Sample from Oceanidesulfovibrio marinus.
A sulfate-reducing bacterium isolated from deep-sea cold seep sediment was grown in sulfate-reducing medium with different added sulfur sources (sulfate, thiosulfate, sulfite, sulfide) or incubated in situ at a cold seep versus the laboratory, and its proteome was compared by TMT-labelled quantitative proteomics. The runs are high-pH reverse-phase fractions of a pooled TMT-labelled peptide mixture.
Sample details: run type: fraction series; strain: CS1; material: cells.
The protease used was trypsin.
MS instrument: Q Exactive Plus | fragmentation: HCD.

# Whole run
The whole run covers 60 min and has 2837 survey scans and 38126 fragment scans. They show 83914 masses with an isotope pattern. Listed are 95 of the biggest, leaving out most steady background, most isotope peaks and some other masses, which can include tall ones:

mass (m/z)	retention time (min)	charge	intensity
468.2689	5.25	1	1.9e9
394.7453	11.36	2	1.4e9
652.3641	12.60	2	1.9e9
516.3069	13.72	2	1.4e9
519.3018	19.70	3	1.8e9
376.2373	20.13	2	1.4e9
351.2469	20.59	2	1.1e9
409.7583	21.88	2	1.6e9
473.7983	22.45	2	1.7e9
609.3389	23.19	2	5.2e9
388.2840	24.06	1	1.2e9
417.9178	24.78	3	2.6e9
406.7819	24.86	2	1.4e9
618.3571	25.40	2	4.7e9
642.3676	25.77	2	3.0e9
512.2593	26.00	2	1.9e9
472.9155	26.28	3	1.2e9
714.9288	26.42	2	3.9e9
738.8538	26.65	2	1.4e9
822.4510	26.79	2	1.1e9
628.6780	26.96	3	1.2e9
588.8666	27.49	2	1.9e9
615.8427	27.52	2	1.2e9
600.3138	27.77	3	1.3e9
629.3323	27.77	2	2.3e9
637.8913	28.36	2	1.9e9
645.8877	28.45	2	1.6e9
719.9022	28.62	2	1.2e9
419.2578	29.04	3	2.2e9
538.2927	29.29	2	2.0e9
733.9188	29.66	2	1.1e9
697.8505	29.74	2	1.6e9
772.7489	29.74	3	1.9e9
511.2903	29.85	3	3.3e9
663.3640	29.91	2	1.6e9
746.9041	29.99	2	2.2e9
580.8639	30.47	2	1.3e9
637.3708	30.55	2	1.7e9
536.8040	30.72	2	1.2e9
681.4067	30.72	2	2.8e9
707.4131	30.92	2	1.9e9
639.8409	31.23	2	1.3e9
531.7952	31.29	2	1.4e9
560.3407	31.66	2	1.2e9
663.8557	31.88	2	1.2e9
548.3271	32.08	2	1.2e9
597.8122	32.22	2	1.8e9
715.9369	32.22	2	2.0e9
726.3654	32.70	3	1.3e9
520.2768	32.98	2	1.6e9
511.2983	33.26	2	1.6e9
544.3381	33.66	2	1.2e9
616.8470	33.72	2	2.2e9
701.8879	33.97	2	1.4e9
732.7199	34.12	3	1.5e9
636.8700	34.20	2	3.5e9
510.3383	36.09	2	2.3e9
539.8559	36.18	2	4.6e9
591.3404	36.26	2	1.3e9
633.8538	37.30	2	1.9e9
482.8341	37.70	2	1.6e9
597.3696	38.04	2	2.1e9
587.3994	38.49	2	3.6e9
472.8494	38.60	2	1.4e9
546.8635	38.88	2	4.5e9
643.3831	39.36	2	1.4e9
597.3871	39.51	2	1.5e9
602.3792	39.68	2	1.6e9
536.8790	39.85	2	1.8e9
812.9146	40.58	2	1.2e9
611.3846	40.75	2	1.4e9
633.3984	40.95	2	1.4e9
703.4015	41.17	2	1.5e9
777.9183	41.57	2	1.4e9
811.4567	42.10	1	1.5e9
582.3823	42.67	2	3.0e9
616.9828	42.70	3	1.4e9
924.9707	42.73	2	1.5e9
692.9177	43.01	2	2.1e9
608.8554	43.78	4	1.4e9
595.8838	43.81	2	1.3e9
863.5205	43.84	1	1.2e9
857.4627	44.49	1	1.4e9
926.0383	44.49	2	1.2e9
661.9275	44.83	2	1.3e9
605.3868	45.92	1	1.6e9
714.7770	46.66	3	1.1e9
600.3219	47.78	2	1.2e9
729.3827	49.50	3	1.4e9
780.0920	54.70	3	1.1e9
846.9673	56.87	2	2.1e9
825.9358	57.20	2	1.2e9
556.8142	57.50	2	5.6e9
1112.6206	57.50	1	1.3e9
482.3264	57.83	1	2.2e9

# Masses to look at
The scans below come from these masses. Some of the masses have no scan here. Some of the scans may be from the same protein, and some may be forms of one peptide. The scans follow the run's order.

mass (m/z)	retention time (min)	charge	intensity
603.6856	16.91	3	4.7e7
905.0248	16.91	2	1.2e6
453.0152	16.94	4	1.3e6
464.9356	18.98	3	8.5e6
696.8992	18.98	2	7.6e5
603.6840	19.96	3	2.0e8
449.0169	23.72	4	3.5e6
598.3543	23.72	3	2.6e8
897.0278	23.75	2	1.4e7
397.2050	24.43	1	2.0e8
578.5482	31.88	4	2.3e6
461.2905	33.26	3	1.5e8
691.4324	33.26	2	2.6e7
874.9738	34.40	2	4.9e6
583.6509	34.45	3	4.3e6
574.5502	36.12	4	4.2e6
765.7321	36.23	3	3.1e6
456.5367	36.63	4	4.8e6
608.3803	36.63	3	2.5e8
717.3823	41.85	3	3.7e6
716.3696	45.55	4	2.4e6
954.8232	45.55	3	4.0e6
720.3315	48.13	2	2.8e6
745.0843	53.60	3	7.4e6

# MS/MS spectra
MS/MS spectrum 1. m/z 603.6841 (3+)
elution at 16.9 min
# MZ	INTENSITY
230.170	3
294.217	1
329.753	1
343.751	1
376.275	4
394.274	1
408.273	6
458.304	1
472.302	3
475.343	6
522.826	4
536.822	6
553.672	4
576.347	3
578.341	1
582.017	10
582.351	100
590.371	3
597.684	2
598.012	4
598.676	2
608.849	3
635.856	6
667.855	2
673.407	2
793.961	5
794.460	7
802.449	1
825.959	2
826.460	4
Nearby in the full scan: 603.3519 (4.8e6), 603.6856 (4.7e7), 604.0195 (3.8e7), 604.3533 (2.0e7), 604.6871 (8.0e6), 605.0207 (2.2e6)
Peak identities: 376.275 -> y1, 475.343 -> y2, 590.371 -> y3, 294.217 -> b1^2+, 343.751 -> b2^2+, 408.273 -> b3^2+, 472.302 -> b4^2+, 536.822 -> b5^2+, 667.855 -> b7^2+, 673.407 -> y4-64, 802.449 -> y5-64, 582.351 -> precursor-64^3+, 597.684 -> precursor-18^3+, 598.012 -> precursor-17^3+, 230.170 -> whole tag
Possible peptides:
* [TMT6plex]-K[TMT6plex]VEQEM[Oxidation]DVK[TMT6plex]: confident, 99%

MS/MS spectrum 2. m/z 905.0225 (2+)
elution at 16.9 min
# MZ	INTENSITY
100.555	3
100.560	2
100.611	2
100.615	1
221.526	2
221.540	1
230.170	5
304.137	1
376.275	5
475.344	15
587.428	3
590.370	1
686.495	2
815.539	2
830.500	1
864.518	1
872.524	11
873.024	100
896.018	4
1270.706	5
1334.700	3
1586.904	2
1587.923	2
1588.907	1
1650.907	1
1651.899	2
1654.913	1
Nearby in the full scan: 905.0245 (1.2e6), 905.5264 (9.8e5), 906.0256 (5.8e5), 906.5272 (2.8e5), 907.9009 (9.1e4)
The same neutral mass as scan 1, at another charge and at about the same time. The peaks in common include that scan's y1, y2 and y3.
Peak identities: 376.275 -> y1, 475.344 -> y2, 590.370 -> y3, 587.428 -> b1, 686.495 -> b2, 815.539 -> b3, 1334.700 -> b7, 1270.706 -> b7-64, 873.024 -> precursor-64^2+, 896.018 -> precursor-18^2+, 230.170 -> whole tag
Possible peptides:
* [TMT6plex]-K[TMT6plex]VEQEM[Oxidation]DVK[TMT6plex]: confident, 99%

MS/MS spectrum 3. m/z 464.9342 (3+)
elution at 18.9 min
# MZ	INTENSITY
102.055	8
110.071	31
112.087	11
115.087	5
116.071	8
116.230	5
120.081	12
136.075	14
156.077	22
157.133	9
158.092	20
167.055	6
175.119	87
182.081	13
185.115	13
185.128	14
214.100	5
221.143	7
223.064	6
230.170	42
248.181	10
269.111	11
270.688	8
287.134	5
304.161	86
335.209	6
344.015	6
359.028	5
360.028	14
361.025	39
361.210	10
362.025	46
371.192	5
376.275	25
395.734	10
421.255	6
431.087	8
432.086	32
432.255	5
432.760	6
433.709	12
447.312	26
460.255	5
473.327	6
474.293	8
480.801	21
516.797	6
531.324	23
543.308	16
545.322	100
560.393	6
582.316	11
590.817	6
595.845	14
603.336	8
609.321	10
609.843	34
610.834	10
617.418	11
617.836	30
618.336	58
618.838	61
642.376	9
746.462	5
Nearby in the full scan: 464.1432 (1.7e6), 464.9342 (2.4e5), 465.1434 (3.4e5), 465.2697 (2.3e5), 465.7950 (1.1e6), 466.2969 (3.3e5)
Peak identities: 175.119 -> y1, 304.161 -> y2, 395.734 -> y4^2+, 460.255 -> y5^2+, 516.797 -> y6^2+, 361.210 -> b1, 474.293 -> b2, 603.336 -> b3, 480.801 -> b4^2+, 545.322 -> b5^2+, 609.843 -> b6^2+, 158.092 -> y1-17, 287.134 -> y2-17, 102.055 -> immonium E, 112.087 -> immonium R-17, 230.170 -> whole tag
Possible peptides:
* [TMT6plex]-MLEK[TMT6plex]EER: confident, 99%

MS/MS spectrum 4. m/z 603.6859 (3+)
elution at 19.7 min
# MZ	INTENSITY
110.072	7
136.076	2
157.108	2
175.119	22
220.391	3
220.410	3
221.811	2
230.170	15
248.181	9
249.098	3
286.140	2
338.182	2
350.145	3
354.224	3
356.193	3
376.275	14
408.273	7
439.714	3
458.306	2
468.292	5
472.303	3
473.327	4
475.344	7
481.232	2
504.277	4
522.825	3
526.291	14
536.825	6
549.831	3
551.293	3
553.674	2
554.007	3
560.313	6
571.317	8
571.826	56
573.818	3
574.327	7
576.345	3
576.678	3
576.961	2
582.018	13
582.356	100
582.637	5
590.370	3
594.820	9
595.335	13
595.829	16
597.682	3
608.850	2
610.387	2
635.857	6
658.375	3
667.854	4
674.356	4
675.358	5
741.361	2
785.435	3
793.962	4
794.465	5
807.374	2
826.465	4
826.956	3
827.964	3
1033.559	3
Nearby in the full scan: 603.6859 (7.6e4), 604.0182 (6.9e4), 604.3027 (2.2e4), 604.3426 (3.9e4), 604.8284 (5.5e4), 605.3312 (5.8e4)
Same precursor as scan 1, but 3 min later. Shared peaks include scan 1's b3^2+, b4^2+, b5^2+, b7^2+, y1, y2 and y3.
Peak identities: 376.275 -> y1, 475.344 -> y2, 590.370 -> y3, 408.273 -> b3^2+, 472.303 -> b4^2+, 536.825 -> b5^2+, 667.854 -> b7^2+, 582.356 -> precursor-64^3+, 597.682 -> precursor-18^3+, 230.170 -> whole tag
Possible peptides:
* [TMT6plex]-K[TMT6plex]VEQEM[Oxidation]DVK[TMT6plex]: fairly confident, 90%

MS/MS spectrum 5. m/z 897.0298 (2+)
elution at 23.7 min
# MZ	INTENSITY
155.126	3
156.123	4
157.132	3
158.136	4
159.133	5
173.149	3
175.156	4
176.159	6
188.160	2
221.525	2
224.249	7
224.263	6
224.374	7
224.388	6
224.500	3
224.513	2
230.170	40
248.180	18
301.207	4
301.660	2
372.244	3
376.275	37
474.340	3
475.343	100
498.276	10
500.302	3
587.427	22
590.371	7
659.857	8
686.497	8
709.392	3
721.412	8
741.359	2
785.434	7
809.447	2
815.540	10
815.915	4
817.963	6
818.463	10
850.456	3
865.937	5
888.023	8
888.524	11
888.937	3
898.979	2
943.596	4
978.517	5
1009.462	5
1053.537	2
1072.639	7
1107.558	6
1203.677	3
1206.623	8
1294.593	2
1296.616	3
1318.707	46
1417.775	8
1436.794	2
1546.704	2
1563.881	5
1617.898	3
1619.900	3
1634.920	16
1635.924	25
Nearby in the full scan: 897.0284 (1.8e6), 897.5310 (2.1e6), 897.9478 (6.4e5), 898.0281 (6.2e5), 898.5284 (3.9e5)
Against scan 2, this peptide measures about 15.99 Da lighter. Shared peaks include that scan's b1, b2, b3, y1, y2 and y3. Moved by the same mass: scan 2's b7 to 1318.707.
Peak identities: 376.275 -> y1, 475.343 -> y2, 590.371 -> y3, 721.412 -> y4, 850.456 -> y5, 978.517 -> y6, 1107.558 -> y7, 1206.623 -> y8, 587.427 -> b1, 686.497 -> b2, 815.540 -> b3, 943.596 -> b4, 1072.639 -> b5, 1203.677 -> b6, 1318.707 -> b7, 659.857 -> b7^2+, 1417.775 -> b8, 709.392 -> b8^2+, 888.023 -> precursor-18^2+, 230.170 -> whole tag, 888.524 -> precursor-18^2+ isotope
Possible peptides:
* [TMT6plex]-K[TMT6plex]VEQEMDVK[TMT6plex]: confident, 99%

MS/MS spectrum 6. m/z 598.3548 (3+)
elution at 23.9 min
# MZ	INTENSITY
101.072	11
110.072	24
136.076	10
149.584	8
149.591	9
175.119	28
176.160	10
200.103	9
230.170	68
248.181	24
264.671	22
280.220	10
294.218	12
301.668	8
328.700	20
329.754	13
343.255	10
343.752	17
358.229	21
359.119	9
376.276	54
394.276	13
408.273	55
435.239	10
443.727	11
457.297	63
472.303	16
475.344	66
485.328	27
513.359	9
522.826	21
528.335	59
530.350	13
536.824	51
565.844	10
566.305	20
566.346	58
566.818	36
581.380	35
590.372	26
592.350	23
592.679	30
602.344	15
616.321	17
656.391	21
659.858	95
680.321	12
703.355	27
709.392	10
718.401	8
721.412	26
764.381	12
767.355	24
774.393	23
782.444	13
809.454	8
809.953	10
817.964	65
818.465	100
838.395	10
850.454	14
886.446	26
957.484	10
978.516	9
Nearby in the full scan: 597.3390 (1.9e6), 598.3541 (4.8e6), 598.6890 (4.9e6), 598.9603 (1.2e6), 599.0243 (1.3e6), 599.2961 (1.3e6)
Same neutral mass as scan 5, at another charge and at about the same time. Recurring here: that scan's b7^2+, b8^2+, y1, y2, y3, y4, y5 and y6.
Peak identities: 376.276 -> y1, 475.344 -> y2, 590.372 -> y3, 721.412 -> y4, 850.454 -> y5, 978.516 -> y6, 294.218 -> b1^2+, 343.752 -> b2^2+, 408.273 -> b3^2+, 472.303 -> b4^2+, 536.824 -> b5^2+, 602.344 -> b6^2+, 659.858 -> b7^2+, 709.392 -> b8^2+, 592.350 -> precursor-18^3+, 592.679 -> precursor-17^3+, 101.072 -> immonium Q, 230.170 -> whole tag
Possible peptides:
* [TMT6plex]-K[TMT6plex]VEQEMDVK[TMT6plex]: confident, 99%

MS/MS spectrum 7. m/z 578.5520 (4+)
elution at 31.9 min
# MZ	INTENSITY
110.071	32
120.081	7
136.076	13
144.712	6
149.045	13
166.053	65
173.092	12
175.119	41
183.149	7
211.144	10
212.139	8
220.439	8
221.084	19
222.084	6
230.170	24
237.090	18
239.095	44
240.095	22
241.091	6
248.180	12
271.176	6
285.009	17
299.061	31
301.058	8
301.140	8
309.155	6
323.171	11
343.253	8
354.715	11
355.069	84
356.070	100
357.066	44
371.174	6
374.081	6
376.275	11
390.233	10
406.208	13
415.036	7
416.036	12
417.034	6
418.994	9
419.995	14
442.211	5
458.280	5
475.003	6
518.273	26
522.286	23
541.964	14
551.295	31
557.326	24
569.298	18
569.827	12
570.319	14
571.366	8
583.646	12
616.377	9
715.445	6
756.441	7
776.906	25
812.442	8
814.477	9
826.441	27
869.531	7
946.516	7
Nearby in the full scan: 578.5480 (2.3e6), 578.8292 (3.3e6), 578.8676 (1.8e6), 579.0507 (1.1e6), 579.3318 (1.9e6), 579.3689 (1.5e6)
Peak identities: 166.053 -> y1, 237.090 -> y2, 458.280 -> b2, 571.366 -> b3, 354.715 -> b4^2+, 390.233 -> b5^2+, 776.906 -> b12^2+, 518.273 -> b12^3+, 826.441 -> b13^2+, 551.295 -> b13^3+, 583.646 -> b14^3+, 173.092 -> y2-64, 323.171 -> internal PPQ, 110.071 -> immonium H, 230.170 -> whole tag
Possible peptides:
* [TMT6plex]-DIIHAIAAHHEDVPPQTAM[Oxidation]: fairly confident, 90%

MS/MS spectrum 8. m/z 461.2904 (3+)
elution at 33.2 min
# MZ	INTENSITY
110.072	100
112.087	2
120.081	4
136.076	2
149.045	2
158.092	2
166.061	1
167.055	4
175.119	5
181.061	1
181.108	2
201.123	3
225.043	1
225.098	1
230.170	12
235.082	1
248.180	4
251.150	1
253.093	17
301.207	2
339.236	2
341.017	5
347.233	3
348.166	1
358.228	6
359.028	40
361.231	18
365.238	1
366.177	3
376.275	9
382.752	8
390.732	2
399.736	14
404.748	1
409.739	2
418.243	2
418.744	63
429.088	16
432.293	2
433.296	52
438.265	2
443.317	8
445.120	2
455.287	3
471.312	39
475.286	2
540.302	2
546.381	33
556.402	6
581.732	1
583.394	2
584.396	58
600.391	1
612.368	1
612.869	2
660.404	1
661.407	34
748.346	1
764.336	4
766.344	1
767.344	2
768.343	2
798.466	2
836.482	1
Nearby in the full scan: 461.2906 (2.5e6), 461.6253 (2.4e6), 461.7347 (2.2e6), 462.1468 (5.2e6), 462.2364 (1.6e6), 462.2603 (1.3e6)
Peak identities: 376.275 -> y1, 433.296 -> y2, 546.381 -> y3, 661.407 -> y4, 798.466 -> y5, 399.736 -> y5^2+, 301.207 -> b1, 358.228 -> b2, 471.312 -> b3, 584.396 -> b4, 361.231 -> b5^2+, 836.482 -> b6, 418.744 -> b6^2+, 475.286 -> b7^2+, 390.732 -> y5-18^2+, 409.739 -> b6-18^2+, 443.317 -> a3, 556.402 -> a4, 455.287 -> precursor-18^3+, 225.098 -> internal HD-28, 251.150 -> internal LH, 253.093 -> internal HD, 366.177 -> internal LHD, 110.072 -> immonium H, 230.170 -> whole tag
Possible peptides:
* [TMT6plex]-AGLLHDIGK[TMT6plex]: tentative, 60%
* [TMT6plex]-AGILHDIGK[TMT6plex]: doubtful, 35%
Mass alone cannot separate the I and L versions.

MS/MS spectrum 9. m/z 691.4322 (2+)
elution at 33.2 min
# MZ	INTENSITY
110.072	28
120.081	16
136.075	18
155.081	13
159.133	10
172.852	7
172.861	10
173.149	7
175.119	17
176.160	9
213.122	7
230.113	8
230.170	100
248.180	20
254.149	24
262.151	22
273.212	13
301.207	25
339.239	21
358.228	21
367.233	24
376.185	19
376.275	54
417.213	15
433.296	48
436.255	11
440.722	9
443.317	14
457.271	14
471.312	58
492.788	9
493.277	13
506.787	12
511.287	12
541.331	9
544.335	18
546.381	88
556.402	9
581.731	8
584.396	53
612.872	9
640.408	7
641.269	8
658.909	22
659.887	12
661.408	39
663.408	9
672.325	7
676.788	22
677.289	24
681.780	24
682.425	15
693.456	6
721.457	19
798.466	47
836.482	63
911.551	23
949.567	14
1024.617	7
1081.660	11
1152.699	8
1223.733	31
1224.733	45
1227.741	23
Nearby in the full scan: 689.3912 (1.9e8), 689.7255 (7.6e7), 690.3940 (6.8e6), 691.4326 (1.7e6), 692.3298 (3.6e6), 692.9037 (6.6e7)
Peak identities: 376.275 -> y1, 433.296 -> y2, 546.381 -> y3, 661.408 -> y4, 798.466 -> y5, 911.551 -> y6, 1081.660 -> y8, 541.331 -> y8^2+, 301.207 -> b1, 358.228 -> b2, 471.312 -> b3, 584.396 -> b4, 721.457 -> b5, 836.482 -> b6, 949.567 -> b7, 273.212 -> a1, 443.317 -> a3, 556.402 -> a4, 693.456 -> a5, 682.425 -> precursor-18^2+, 110.072 -> immonium H, 230.170 -> whole tag
Possible peptides:
* [TMT6plex]-AGLLHDIGK[TMT6plex]: tentative, 60%
* [TMT6plex]-AGILHDIGK[TMT6plex]: doubtful, 35%
Mass alone cannot separate the I and L versions.

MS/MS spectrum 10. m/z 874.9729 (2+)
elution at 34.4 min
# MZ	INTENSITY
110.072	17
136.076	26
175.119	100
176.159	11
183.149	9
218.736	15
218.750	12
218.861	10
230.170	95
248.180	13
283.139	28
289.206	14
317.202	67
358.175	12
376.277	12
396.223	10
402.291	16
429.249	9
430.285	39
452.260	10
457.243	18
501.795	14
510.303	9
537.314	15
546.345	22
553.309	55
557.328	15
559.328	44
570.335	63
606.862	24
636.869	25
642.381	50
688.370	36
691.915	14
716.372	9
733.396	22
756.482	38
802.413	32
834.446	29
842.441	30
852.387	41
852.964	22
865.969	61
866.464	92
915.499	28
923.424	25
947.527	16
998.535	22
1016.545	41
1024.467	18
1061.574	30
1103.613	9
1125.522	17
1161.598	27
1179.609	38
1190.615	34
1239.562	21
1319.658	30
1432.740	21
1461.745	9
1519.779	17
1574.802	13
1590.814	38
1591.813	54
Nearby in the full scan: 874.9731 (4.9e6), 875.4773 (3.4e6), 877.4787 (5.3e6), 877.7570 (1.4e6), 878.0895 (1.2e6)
Peak identities: 175.119 -> y1, 570.335 -> y5, 733.396 -> y6, 834.446 -> y7, 947.527 -> y8, 1061.574 -> y9, 1190.615 -> y10, 1319.658 -> y11, 1432.740 -> y12, 317.202 -> b1, 430.285 -> b2, 559.328 -> b3, 688.370 -> b4, 802.413 -> b5, 915.499 -> b6, 1016.545 -> b7, 1179.609 -> b8, 1461.745 -> b11, 553.309 -> y5-17, 716.372 -> y6-17, 998.535 -> b7-18, 1161.598 -> b8-18, 289.206 -> a1, 402.291 -> a2, 865.969 -> precursor-18^2+, 866.464 -> precursor-17^2+, 283.139 -> internal PGQ, 396.223 -> internal PGQI, 136.076 -> immonium Y, 230.170 -> whole tag
Possible peptides:
* [TMT6plex]-SIEENLTYPGQIR: confident, 99%

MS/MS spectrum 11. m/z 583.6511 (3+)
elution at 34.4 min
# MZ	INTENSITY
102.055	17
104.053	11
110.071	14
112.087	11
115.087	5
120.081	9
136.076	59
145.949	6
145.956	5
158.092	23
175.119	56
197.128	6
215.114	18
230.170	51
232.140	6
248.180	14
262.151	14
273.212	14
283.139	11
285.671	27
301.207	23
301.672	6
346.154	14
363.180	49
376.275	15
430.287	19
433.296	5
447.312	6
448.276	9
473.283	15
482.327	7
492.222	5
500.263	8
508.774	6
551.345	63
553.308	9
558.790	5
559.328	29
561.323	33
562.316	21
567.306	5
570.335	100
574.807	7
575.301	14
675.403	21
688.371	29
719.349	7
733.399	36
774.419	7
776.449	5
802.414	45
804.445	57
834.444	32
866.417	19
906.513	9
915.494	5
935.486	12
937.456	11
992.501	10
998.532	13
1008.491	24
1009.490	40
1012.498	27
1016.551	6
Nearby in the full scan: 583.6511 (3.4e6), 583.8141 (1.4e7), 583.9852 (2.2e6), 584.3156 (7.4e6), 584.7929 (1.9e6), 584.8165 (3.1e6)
The same neutral mass as scan 10, at another charge and at about the same time. Shared peaks include that scan's b4, b5, b6, b7, y1, y5, y6 and y7.
Peak identities: 175.119 -> y1, 473.283 -> y4, 570.335 -> y5, 285.671 -> y5^2+, 733.399 -> y6, 834.444 -> y7, 430.287 -> b2, 559.328 -> b3, 688.371 -> b4, 802.414 -> b5, 915.494 -> b6, 1016.551 -> b7, 158.092 -> y1-17, 553.308 -> y5-17, 998.532 -> b7-18, 774.419 -> a5, 283.139 -> internal PGQ, 102.055 -> immonium E, 112.087 -> immonium R-17, 136.076 -> immonium Y, 230.170 -> whole tag
Possible peptides:
* [TMT6plex]-SIEENLTYPGQIR: confident, 99%
Another precursor seems to contribute: [TMT6plex]-AFNLEMGR (2+, m/z 583.81): 232.140 -> y2, 363.180 -> y3, 448.276 -> b2, 492.222 -> y4, 562.316 -> b3, 675.403 -> b4, 719.349 -> y6, 804.445 -> b5, 866.417 -> y7, 935.486 -> b6, 992.501 -> b7

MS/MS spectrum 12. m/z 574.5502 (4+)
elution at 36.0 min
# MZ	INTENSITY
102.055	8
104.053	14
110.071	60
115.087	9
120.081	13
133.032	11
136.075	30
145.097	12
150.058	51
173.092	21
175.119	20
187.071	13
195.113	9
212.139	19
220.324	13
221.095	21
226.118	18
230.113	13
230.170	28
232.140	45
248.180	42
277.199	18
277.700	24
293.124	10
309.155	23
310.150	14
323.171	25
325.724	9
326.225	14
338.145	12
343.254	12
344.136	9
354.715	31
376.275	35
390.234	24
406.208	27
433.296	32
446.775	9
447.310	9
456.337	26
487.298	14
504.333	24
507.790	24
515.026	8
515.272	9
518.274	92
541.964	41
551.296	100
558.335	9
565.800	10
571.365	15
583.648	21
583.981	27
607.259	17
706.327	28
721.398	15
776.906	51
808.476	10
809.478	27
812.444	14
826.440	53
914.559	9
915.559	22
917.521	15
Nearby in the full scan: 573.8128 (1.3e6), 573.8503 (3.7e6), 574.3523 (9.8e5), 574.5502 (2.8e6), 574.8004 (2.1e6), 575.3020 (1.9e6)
Against scan 7, this peptide measures about 16.01 Da lighter. Shared peaks include that scan's b3, b4^2+, b5^2+, b12^2+, b12^3+, b13^2+, b13^3+ and b14^3+.
Peak identities: 150.058 -> y1, 221.095 -> y2, 571.365 -> b3, 354.715 -> b4^2+, 390.234 -> b5^2+, 446.775 -> b6^2+, 776.906 -> b12^2+, 518.274 -> b12^3+, 826.440 -> b13^2+, 551.296 -> b13^3+, 583.648 -> b14^3+, 323.171 -> internal PPQ, 102.055 -> immonium E, 104.053 -> immonium M, 110.071 -> immonium H, 230.170 -> whole tag, 583.981 -> b14^3+ isotope
Possible peptides:
* [TMT6plex]-DIIHAIAAHHEDVPPQTAM: confident, 99%

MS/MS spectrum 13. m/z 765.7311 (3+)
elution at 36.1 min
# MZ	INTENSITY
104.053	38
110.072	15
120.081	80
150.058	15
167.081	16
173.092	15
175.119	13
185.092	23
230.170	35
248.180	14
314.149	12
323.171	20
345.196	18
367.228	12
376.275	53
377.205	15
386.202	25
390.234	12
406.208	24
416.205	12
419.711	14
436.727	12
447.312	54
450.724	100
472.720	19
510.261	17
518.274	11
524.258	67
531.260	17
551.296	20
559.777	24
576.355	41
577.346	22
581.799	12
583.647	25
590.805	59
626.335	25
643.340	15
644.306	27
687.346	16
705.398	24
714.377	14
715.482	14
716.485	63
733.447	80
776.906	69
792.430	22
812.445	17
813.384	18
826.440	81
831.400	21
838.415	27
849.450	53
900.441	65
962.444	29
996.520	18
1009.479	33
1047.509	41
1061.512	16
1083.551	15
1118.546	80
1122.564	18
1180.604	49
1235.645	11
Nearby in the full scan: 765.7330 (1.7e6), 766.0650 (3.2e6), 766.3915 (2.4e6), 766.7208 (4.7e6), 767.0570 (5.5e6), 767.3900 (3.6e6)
Peak identities: 150.058 -> y1, 644.306 -> y6, 345.196 -> b1, 390.234 -> b5^2+, 776.906 -> b12^2+, 826.440 -> b13^2+, 104.053 -> immonium M, 110.072 -> immonium H, 230.170 -> whole tag
Possible peptides:
* [TMT6plex]-DIIHAIAAHHEDVPPQTAM: doubtful, 30%
* [TMT6plex]-C[Carbamidomethyl]NEAQTSEELERSRK[TMT6plex]: doubtful, 5%
Different peptides fit this precursor.

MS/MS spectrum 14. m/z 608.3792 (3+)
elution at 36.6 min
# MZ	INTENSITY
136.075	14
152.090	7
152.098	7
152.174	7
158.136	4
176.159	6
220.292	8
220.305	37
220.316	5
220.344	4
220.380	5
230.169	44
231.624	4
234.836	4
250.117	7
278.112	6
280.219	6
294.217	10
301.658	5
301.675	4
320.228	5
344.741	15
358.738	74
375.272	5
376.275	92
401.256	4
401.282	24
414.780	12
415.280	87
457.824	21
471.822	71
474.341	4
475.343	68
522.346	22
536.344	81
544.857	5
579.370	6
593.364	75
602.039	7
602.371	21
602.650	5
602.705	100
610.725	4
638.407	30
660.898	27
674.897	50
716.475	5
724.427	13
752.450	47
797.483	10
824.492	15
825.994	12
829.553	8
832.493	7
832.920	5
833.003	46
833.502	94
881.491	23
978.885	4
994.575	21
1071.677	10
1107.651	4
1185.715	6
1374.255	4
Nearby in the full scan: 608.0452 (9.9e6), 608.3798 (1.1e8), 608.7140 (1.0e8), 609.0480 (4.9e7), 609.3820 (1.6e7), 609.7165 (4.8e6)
Peak identities: 376.275 -> y1, 475.343 -> y2, 638.407 -> y3, 752.450 -> y4, 881.491 -> y5, 994.575 -> y6, 1107.651 -> y7, 294.217 -> b1^2+, 716.475 -> b2, 358.738 -> b2^2+, 829.553 -> b3, 415.280 -> b3^2+, 471.822 -> b4^2+, 1071.677 -> b5, 536.344 -> b5^2+, 1185.715 -> b6, 593.364 -> b6^2+, 674.897 -> b7^2+, 724.427 -> b8^2+, 602.371 -> precursor-18^3+, 602.705 -> precursor-17^3+, 250.117 -> internal NY-28, 278.112 -> internal NY, 136.075 -> immonium Y, 230.169 -> whole tag
Possible peptides:
* [TMT6plex]-K[TMT6plex]ELLENYVK[TMT6plex]: confident, 99%

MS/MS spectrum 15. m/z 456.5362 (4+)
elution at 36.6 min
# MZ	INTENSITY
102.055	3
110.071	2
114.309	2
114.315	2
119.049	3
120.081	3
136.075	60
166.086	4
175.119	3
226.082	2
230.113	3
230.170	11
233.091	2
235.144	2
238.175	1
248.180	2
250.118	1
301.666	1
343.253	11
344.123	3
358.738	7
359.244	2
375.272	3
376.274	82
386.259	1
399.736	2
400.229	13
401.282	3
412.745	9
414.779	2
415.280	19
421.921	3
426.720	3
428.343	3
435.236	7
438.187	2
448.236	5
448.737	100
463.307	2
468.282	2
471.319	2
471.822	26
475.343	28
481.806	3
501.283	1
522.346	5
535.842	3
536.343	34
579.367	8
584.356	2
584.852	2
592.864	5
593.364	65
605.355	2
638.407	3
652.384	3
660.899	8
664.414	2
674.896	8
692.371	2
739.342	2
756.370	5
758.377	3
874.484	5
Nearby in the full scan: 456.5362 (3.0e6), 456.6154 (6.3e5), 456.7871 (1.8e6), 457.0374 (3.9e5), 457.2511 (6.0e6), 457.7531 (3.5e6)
Same neutral mass as scan 14, at another charge and at about the same time. Shared peaks include scan 14's b3^2+, b4^2+, b5^2+, b6^2+, b7^2+, y1, y2 and y3.
Peak identities: 376.274 -> y1, 475.343 -> y2, 238.175 -> y2^2+, 638.407 -> y3, 358.738 -> b2^2+, 415.280 -> b3^2+, 471.822 -> b4^2+, 536.343 -> b5^2+, 593.364 -> b6^2+, 674.896 -> b7^2+, 463.307 -> b4-17^2+, 584.356 -> b6-18^2+, 584.852 -> b6-17^2+, 102.055 -> immonium E, 136.075 -> immonium Y, 230.170 -> whole tag
Possible peptides:
* [TMT6plex]-K[TMT6plex]ELLENYVK[TMT6plex]: confident, 99%

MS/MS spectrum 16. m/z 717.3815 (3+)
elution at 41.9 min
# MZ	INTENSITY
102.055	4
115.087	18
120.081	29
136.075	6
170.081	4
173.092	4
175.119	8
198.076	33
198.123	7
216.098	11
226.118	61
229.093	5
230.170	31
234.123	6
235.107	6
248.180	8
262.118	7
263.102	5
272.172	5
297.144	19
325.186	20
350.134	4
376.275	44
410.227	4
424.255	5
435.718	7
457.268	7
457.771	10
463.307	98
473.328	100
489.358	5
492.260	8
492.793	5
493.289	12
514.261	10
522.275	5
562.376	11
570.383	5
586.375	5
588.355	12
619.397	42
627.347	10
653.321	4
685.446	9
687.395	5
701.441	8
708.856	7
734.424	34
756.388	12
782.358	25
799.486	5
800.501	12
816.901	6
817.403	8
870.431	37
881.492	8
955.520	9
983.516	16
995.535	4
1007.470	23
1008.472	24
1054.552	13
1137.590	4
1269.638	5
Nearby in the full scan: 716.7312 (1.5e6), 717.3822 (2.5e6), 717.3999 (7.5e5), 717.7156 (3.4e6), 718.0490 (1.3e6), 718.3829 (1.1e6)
Peak identities: 376.275 -> y1, 463.307 -> y2, 562.376 -> y3, 619.397 -> y4, 734.424 -> y5, 881.492 -> y6, 995.535 -> y7, 514.261 -> b4, 627.347 -> b5, 756.388 -> b6, 870.431 -> b7, 435.718 -> b7^2+, 983.516 -> b8, 492.260 -> b8^2+, 1054.552 -> b9, 1269.638 -> b11, 708.856 -> b12^2+, 1137.590 -> b10-18, 955.520 -> a8, 173.092 -> internal AT, 216.098 -> internal TN, 234.123 -> internal NF-28, 235.107 -> internal FD-28, 262.118 -> internal NF, 263.102 -> internal FD, 102.055 -> immonium E, 120.081 -> immonium F, 230.170 -> whole tag
Possible peptides:
* RLEDLENIATNFDGVSK[TMT6plex]: confident, 99%

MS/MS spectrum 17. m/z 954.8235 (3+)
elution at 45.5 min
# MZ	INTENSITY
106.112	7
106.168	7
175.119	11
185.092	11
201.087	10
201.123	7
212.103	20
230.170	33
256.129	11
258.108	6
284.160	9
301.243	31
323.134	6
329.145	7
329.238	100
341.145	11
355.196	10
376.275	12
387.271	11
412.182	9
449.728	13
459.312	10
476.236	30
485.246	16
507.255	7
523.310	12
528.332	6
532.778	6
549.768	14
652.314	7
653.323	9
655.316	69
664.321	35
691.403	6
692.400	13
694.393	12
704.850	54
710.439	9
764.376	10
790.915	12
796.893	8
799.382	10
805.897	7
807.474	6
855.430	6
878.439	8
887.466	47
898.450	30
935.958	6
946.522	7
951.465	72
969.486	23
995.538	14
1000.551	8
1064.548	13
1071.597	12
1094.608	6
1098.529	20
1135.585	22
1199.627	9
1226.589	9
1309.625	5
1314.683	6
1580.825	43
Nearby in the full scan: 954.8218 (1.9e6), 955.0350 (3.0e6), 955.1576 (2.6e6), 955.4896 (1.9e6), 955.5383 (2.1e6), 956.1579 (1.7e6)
Peak identities: 376.275 -> y1, 523.310 -> y2, 951.465 -> y6, 476.236 -> y6^2+, 1064.548 -> y7, 532.778 -> y7^2+, 1135.585 -> y8, 652.314 -> b4, 799.382 -> b5, 898.450 -> b6, 969.486 -> b7, 1098.529 -> b8, 1226.589 -> b9, 459.312 -> y2-64, 887.466 -> y6-64, 1000.551 -> y7-64, 1309.625 -> b10-18, 329.145 -> internal AEQ, 230.170 -> whole tag
Possible peptides:
* [TMT6plex]-YSGDFVAEQTVTTVALPSEDM[Oxidation]K[TMT6plex]: confident, 99%
Another precursor seems to contribute: [TMT6plex]-VPVANPLTEEQDVLR (2+, m/z 955.03): 175.119 -> y1, 387.271 -> y3, 710.439 -> b5, 1199.627 -> y10, 1580.825 -> y14

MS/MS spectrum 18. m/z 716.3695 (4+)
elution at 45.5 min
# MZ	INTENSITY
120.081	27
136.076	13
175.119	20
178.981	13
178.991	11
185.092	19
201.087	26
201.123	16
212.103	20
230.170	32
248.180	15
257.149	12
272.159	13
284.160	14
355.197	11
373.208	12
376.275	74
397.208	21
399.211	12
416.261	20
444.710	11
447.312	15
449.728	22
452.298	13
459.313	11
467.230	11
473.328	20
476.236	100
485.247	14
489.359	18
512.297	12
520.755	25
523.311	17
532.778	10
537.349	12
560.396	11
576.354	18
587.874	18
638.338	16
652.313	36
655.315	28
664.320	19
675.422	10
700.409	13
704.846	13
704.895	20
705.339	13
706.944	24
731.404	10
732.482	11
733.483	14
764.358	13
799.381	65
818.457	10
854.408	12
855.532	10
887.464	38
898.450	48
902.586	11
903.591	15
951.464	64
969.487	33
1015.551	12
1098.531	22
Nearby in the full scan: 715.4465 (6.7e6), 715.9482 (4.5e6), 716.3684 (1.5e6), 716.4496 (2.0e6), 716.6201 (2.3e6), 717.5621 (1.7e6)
The same neutral mass as scan 17, at another charge and at about the same time. Recurring here: scan 17's b6, b7, b8, y1, y2, y6, y6^2+ and y7^2+.
Peak identities: 376.275 -> y1, 523.311 -> y2, 638.338 -> y3, 854.408 -> y5, 951.464 -> y6, 476.236 -> y6^2+, 532.778 -> y7^2+, 652.313 -> b4, 799.381 -> b5, 898.450 -> b6, 969.487 -> b7, 1098.531 -> b8, 459.313 -> y2-64, 887.464 -> y6-64, 467.230 -> y6-18^2+, 185.092 -> internal PS, 201.087 -> internal AE, 201.123 -> internal TV, 272.159 -> internal TVA, 373.208 -> internal TTVA, 120.081 -> immonium F, 136.076 -> immonium Y, 230.170 -> whole tag
Possible peptides:
* [TMT6plex]-YSGDFVAEQTVTTVALPSEDM[Oxidation]K[TMT6plex]: confident, 99%
Another precursor seems to contribute: [TMT6plex]-ELLDSIDQLR (2+, m/z 715.91): 175.119 -> y1, 416.261 -> y3, 700.409 -> b4, 731.404 -> y6, 1015.551 -> b7

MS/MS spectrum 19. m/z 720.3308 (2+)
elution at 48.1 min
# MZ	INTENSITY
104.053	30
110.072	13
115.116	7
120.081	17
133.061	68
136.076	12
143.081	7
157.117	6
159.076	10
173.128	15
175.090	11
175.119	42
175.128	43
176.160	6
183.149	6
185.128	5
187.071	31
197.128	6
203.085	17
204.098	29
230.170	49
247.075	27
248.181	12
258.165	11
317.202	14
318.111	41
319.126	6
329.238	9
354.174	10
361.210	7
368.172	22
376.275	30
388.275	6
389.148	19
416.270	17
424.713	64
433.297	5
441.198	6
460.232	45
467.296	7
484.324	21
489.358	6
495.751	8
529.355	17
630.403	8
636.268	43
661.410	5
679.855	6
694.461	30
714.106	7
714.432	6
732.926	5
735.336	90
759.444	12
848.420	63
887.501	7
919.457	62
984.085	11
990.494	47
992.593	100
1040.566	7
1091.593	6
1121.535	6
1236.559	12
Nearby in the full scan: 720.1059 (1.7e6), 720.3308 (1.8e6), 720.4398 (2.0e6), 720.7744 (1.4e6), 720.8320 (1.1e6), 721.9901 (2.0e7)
Peak identities: 133.061 -> y1, 204.098 -> y2, 319.126 -> y3, 361.210 -> b1, 636.268 -> b3, 735.336 -> b4, 848.420 -> b5, 919.457 -> b6, 990.494 -> b7, 1121.535 -> b8, 1236.559 -> b9, 187.071 -> y2-17, 318.111 -> internal AMD, 389.148 -> internal AAMD, 104.053 -> immonium M, 230.170 -> whole tag
Possible peptides:
* [TMT6plex]-MC[Carbamidomethyl]DVLAAMDAN: confident, 99%

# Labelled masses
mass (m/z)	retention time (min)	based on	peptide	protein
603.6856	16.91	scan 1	[TMT6plex]-K[TMT6plex]VEQEM[Oxidation]DVK[TMT6plex]	rny
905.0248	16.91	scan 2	[TMT6plex]-K[TMT6plex]VEQEM[Oxidation]DVK[TMT6plex]	rny
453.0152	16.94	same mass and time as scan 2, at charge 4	[TMT6plex]-K[TMT6plex]VEQEM[Oxidation]DVK[TMT6plex]	rny
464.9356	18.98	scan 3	[TMT6plex]-MLEK[TMT6plex]EER	rny
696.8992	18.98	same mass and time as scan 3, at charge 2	[TMT6plex]-MLEK[TMT6plex]EER	rny
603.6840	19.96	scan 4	[TMT6plex]-K[TMT6plex]VEQEM[Oxidation]DVK[TMT6plex]	rny
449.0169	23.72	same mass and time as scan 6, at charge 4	[TMT6plex]-K[TMT6plex]VEQEMDVK[TMT6plex]	rny
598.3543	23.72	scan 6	[TMT6plex]-K[TMT6plex]VEQEMDVK[TMT6plex]	rny
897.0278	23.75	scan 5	[TMT6plex]-K[TMT6plex]VEQEMDVK[TMT6plex]	rny
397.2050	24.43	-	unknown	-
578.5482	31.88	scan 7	[TMT6plex]-DIIHAIAAHHEDVPPQTAM[Oxidation]	rny
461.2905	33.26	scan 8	[TMT6plex]-AGLLHDIGK[TMT6plex] (I or L uncertain)	rny
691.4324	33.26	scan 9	[TMT6plex]-AGLLHDIGK[TMT6plex] (I or L uncertain)	rny
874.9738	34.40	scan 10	[TMT6plex]-SIEENLTYPGQIR	rny
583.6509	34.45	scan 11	[TMT6plex]-SIEENLTYPGQIR	rny
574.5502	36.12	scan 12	[TMT6plex]-DIIHAIAAHHEDVPPQTAM	rny
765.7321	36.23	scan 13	[TMT6plex]-DIIHAIAAHHEDVPPQTAM (only a guess)	rny, if the peptide is right
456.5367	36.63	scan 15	[TMT6plex]-K[TMT6plex]ELLENYVK[TMT6plex]	rny
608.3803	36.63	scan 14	[TMT6plex]-K[TMT6plex]ELLENYVK[TMT6plex]	rny
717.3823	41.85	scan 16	RLEDLENIATNFDGVSK[TMT6plex]	rny
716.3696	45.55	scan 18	[TMT6plex]-YSGDFVAEQTVTTVALPSEDM[Oxidation]K[TMT6plex]	rny
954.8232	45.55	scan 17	[TMT6plex]-YSGDFVAEQTVTTVALPSEDM[Oxidation]K[TMT6plex]	rny
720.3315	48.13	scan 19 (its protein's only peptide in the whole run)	[TMT6plex]-MC[Carbamidomethyl]DVLAAMDAN	DUF3473 domain-containing protein (A0A6P1ZJR9) (rests on one peptide)
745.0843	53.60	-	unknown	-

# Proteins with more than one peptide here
- Scans 1, 2, 3, 4, 5, 6, 7, 8, 9, 10, 11, 12, 14, 15, 16, 17 and 18: 8 peptides of Ribonuclease Y (rny, A0A6P1ZJR1). These scans cover residues 91-97, 201-222, 290-298, 364-372, 398-416, 435-460 and 494-506 of its 520 residues. Scan 13 may belong here too.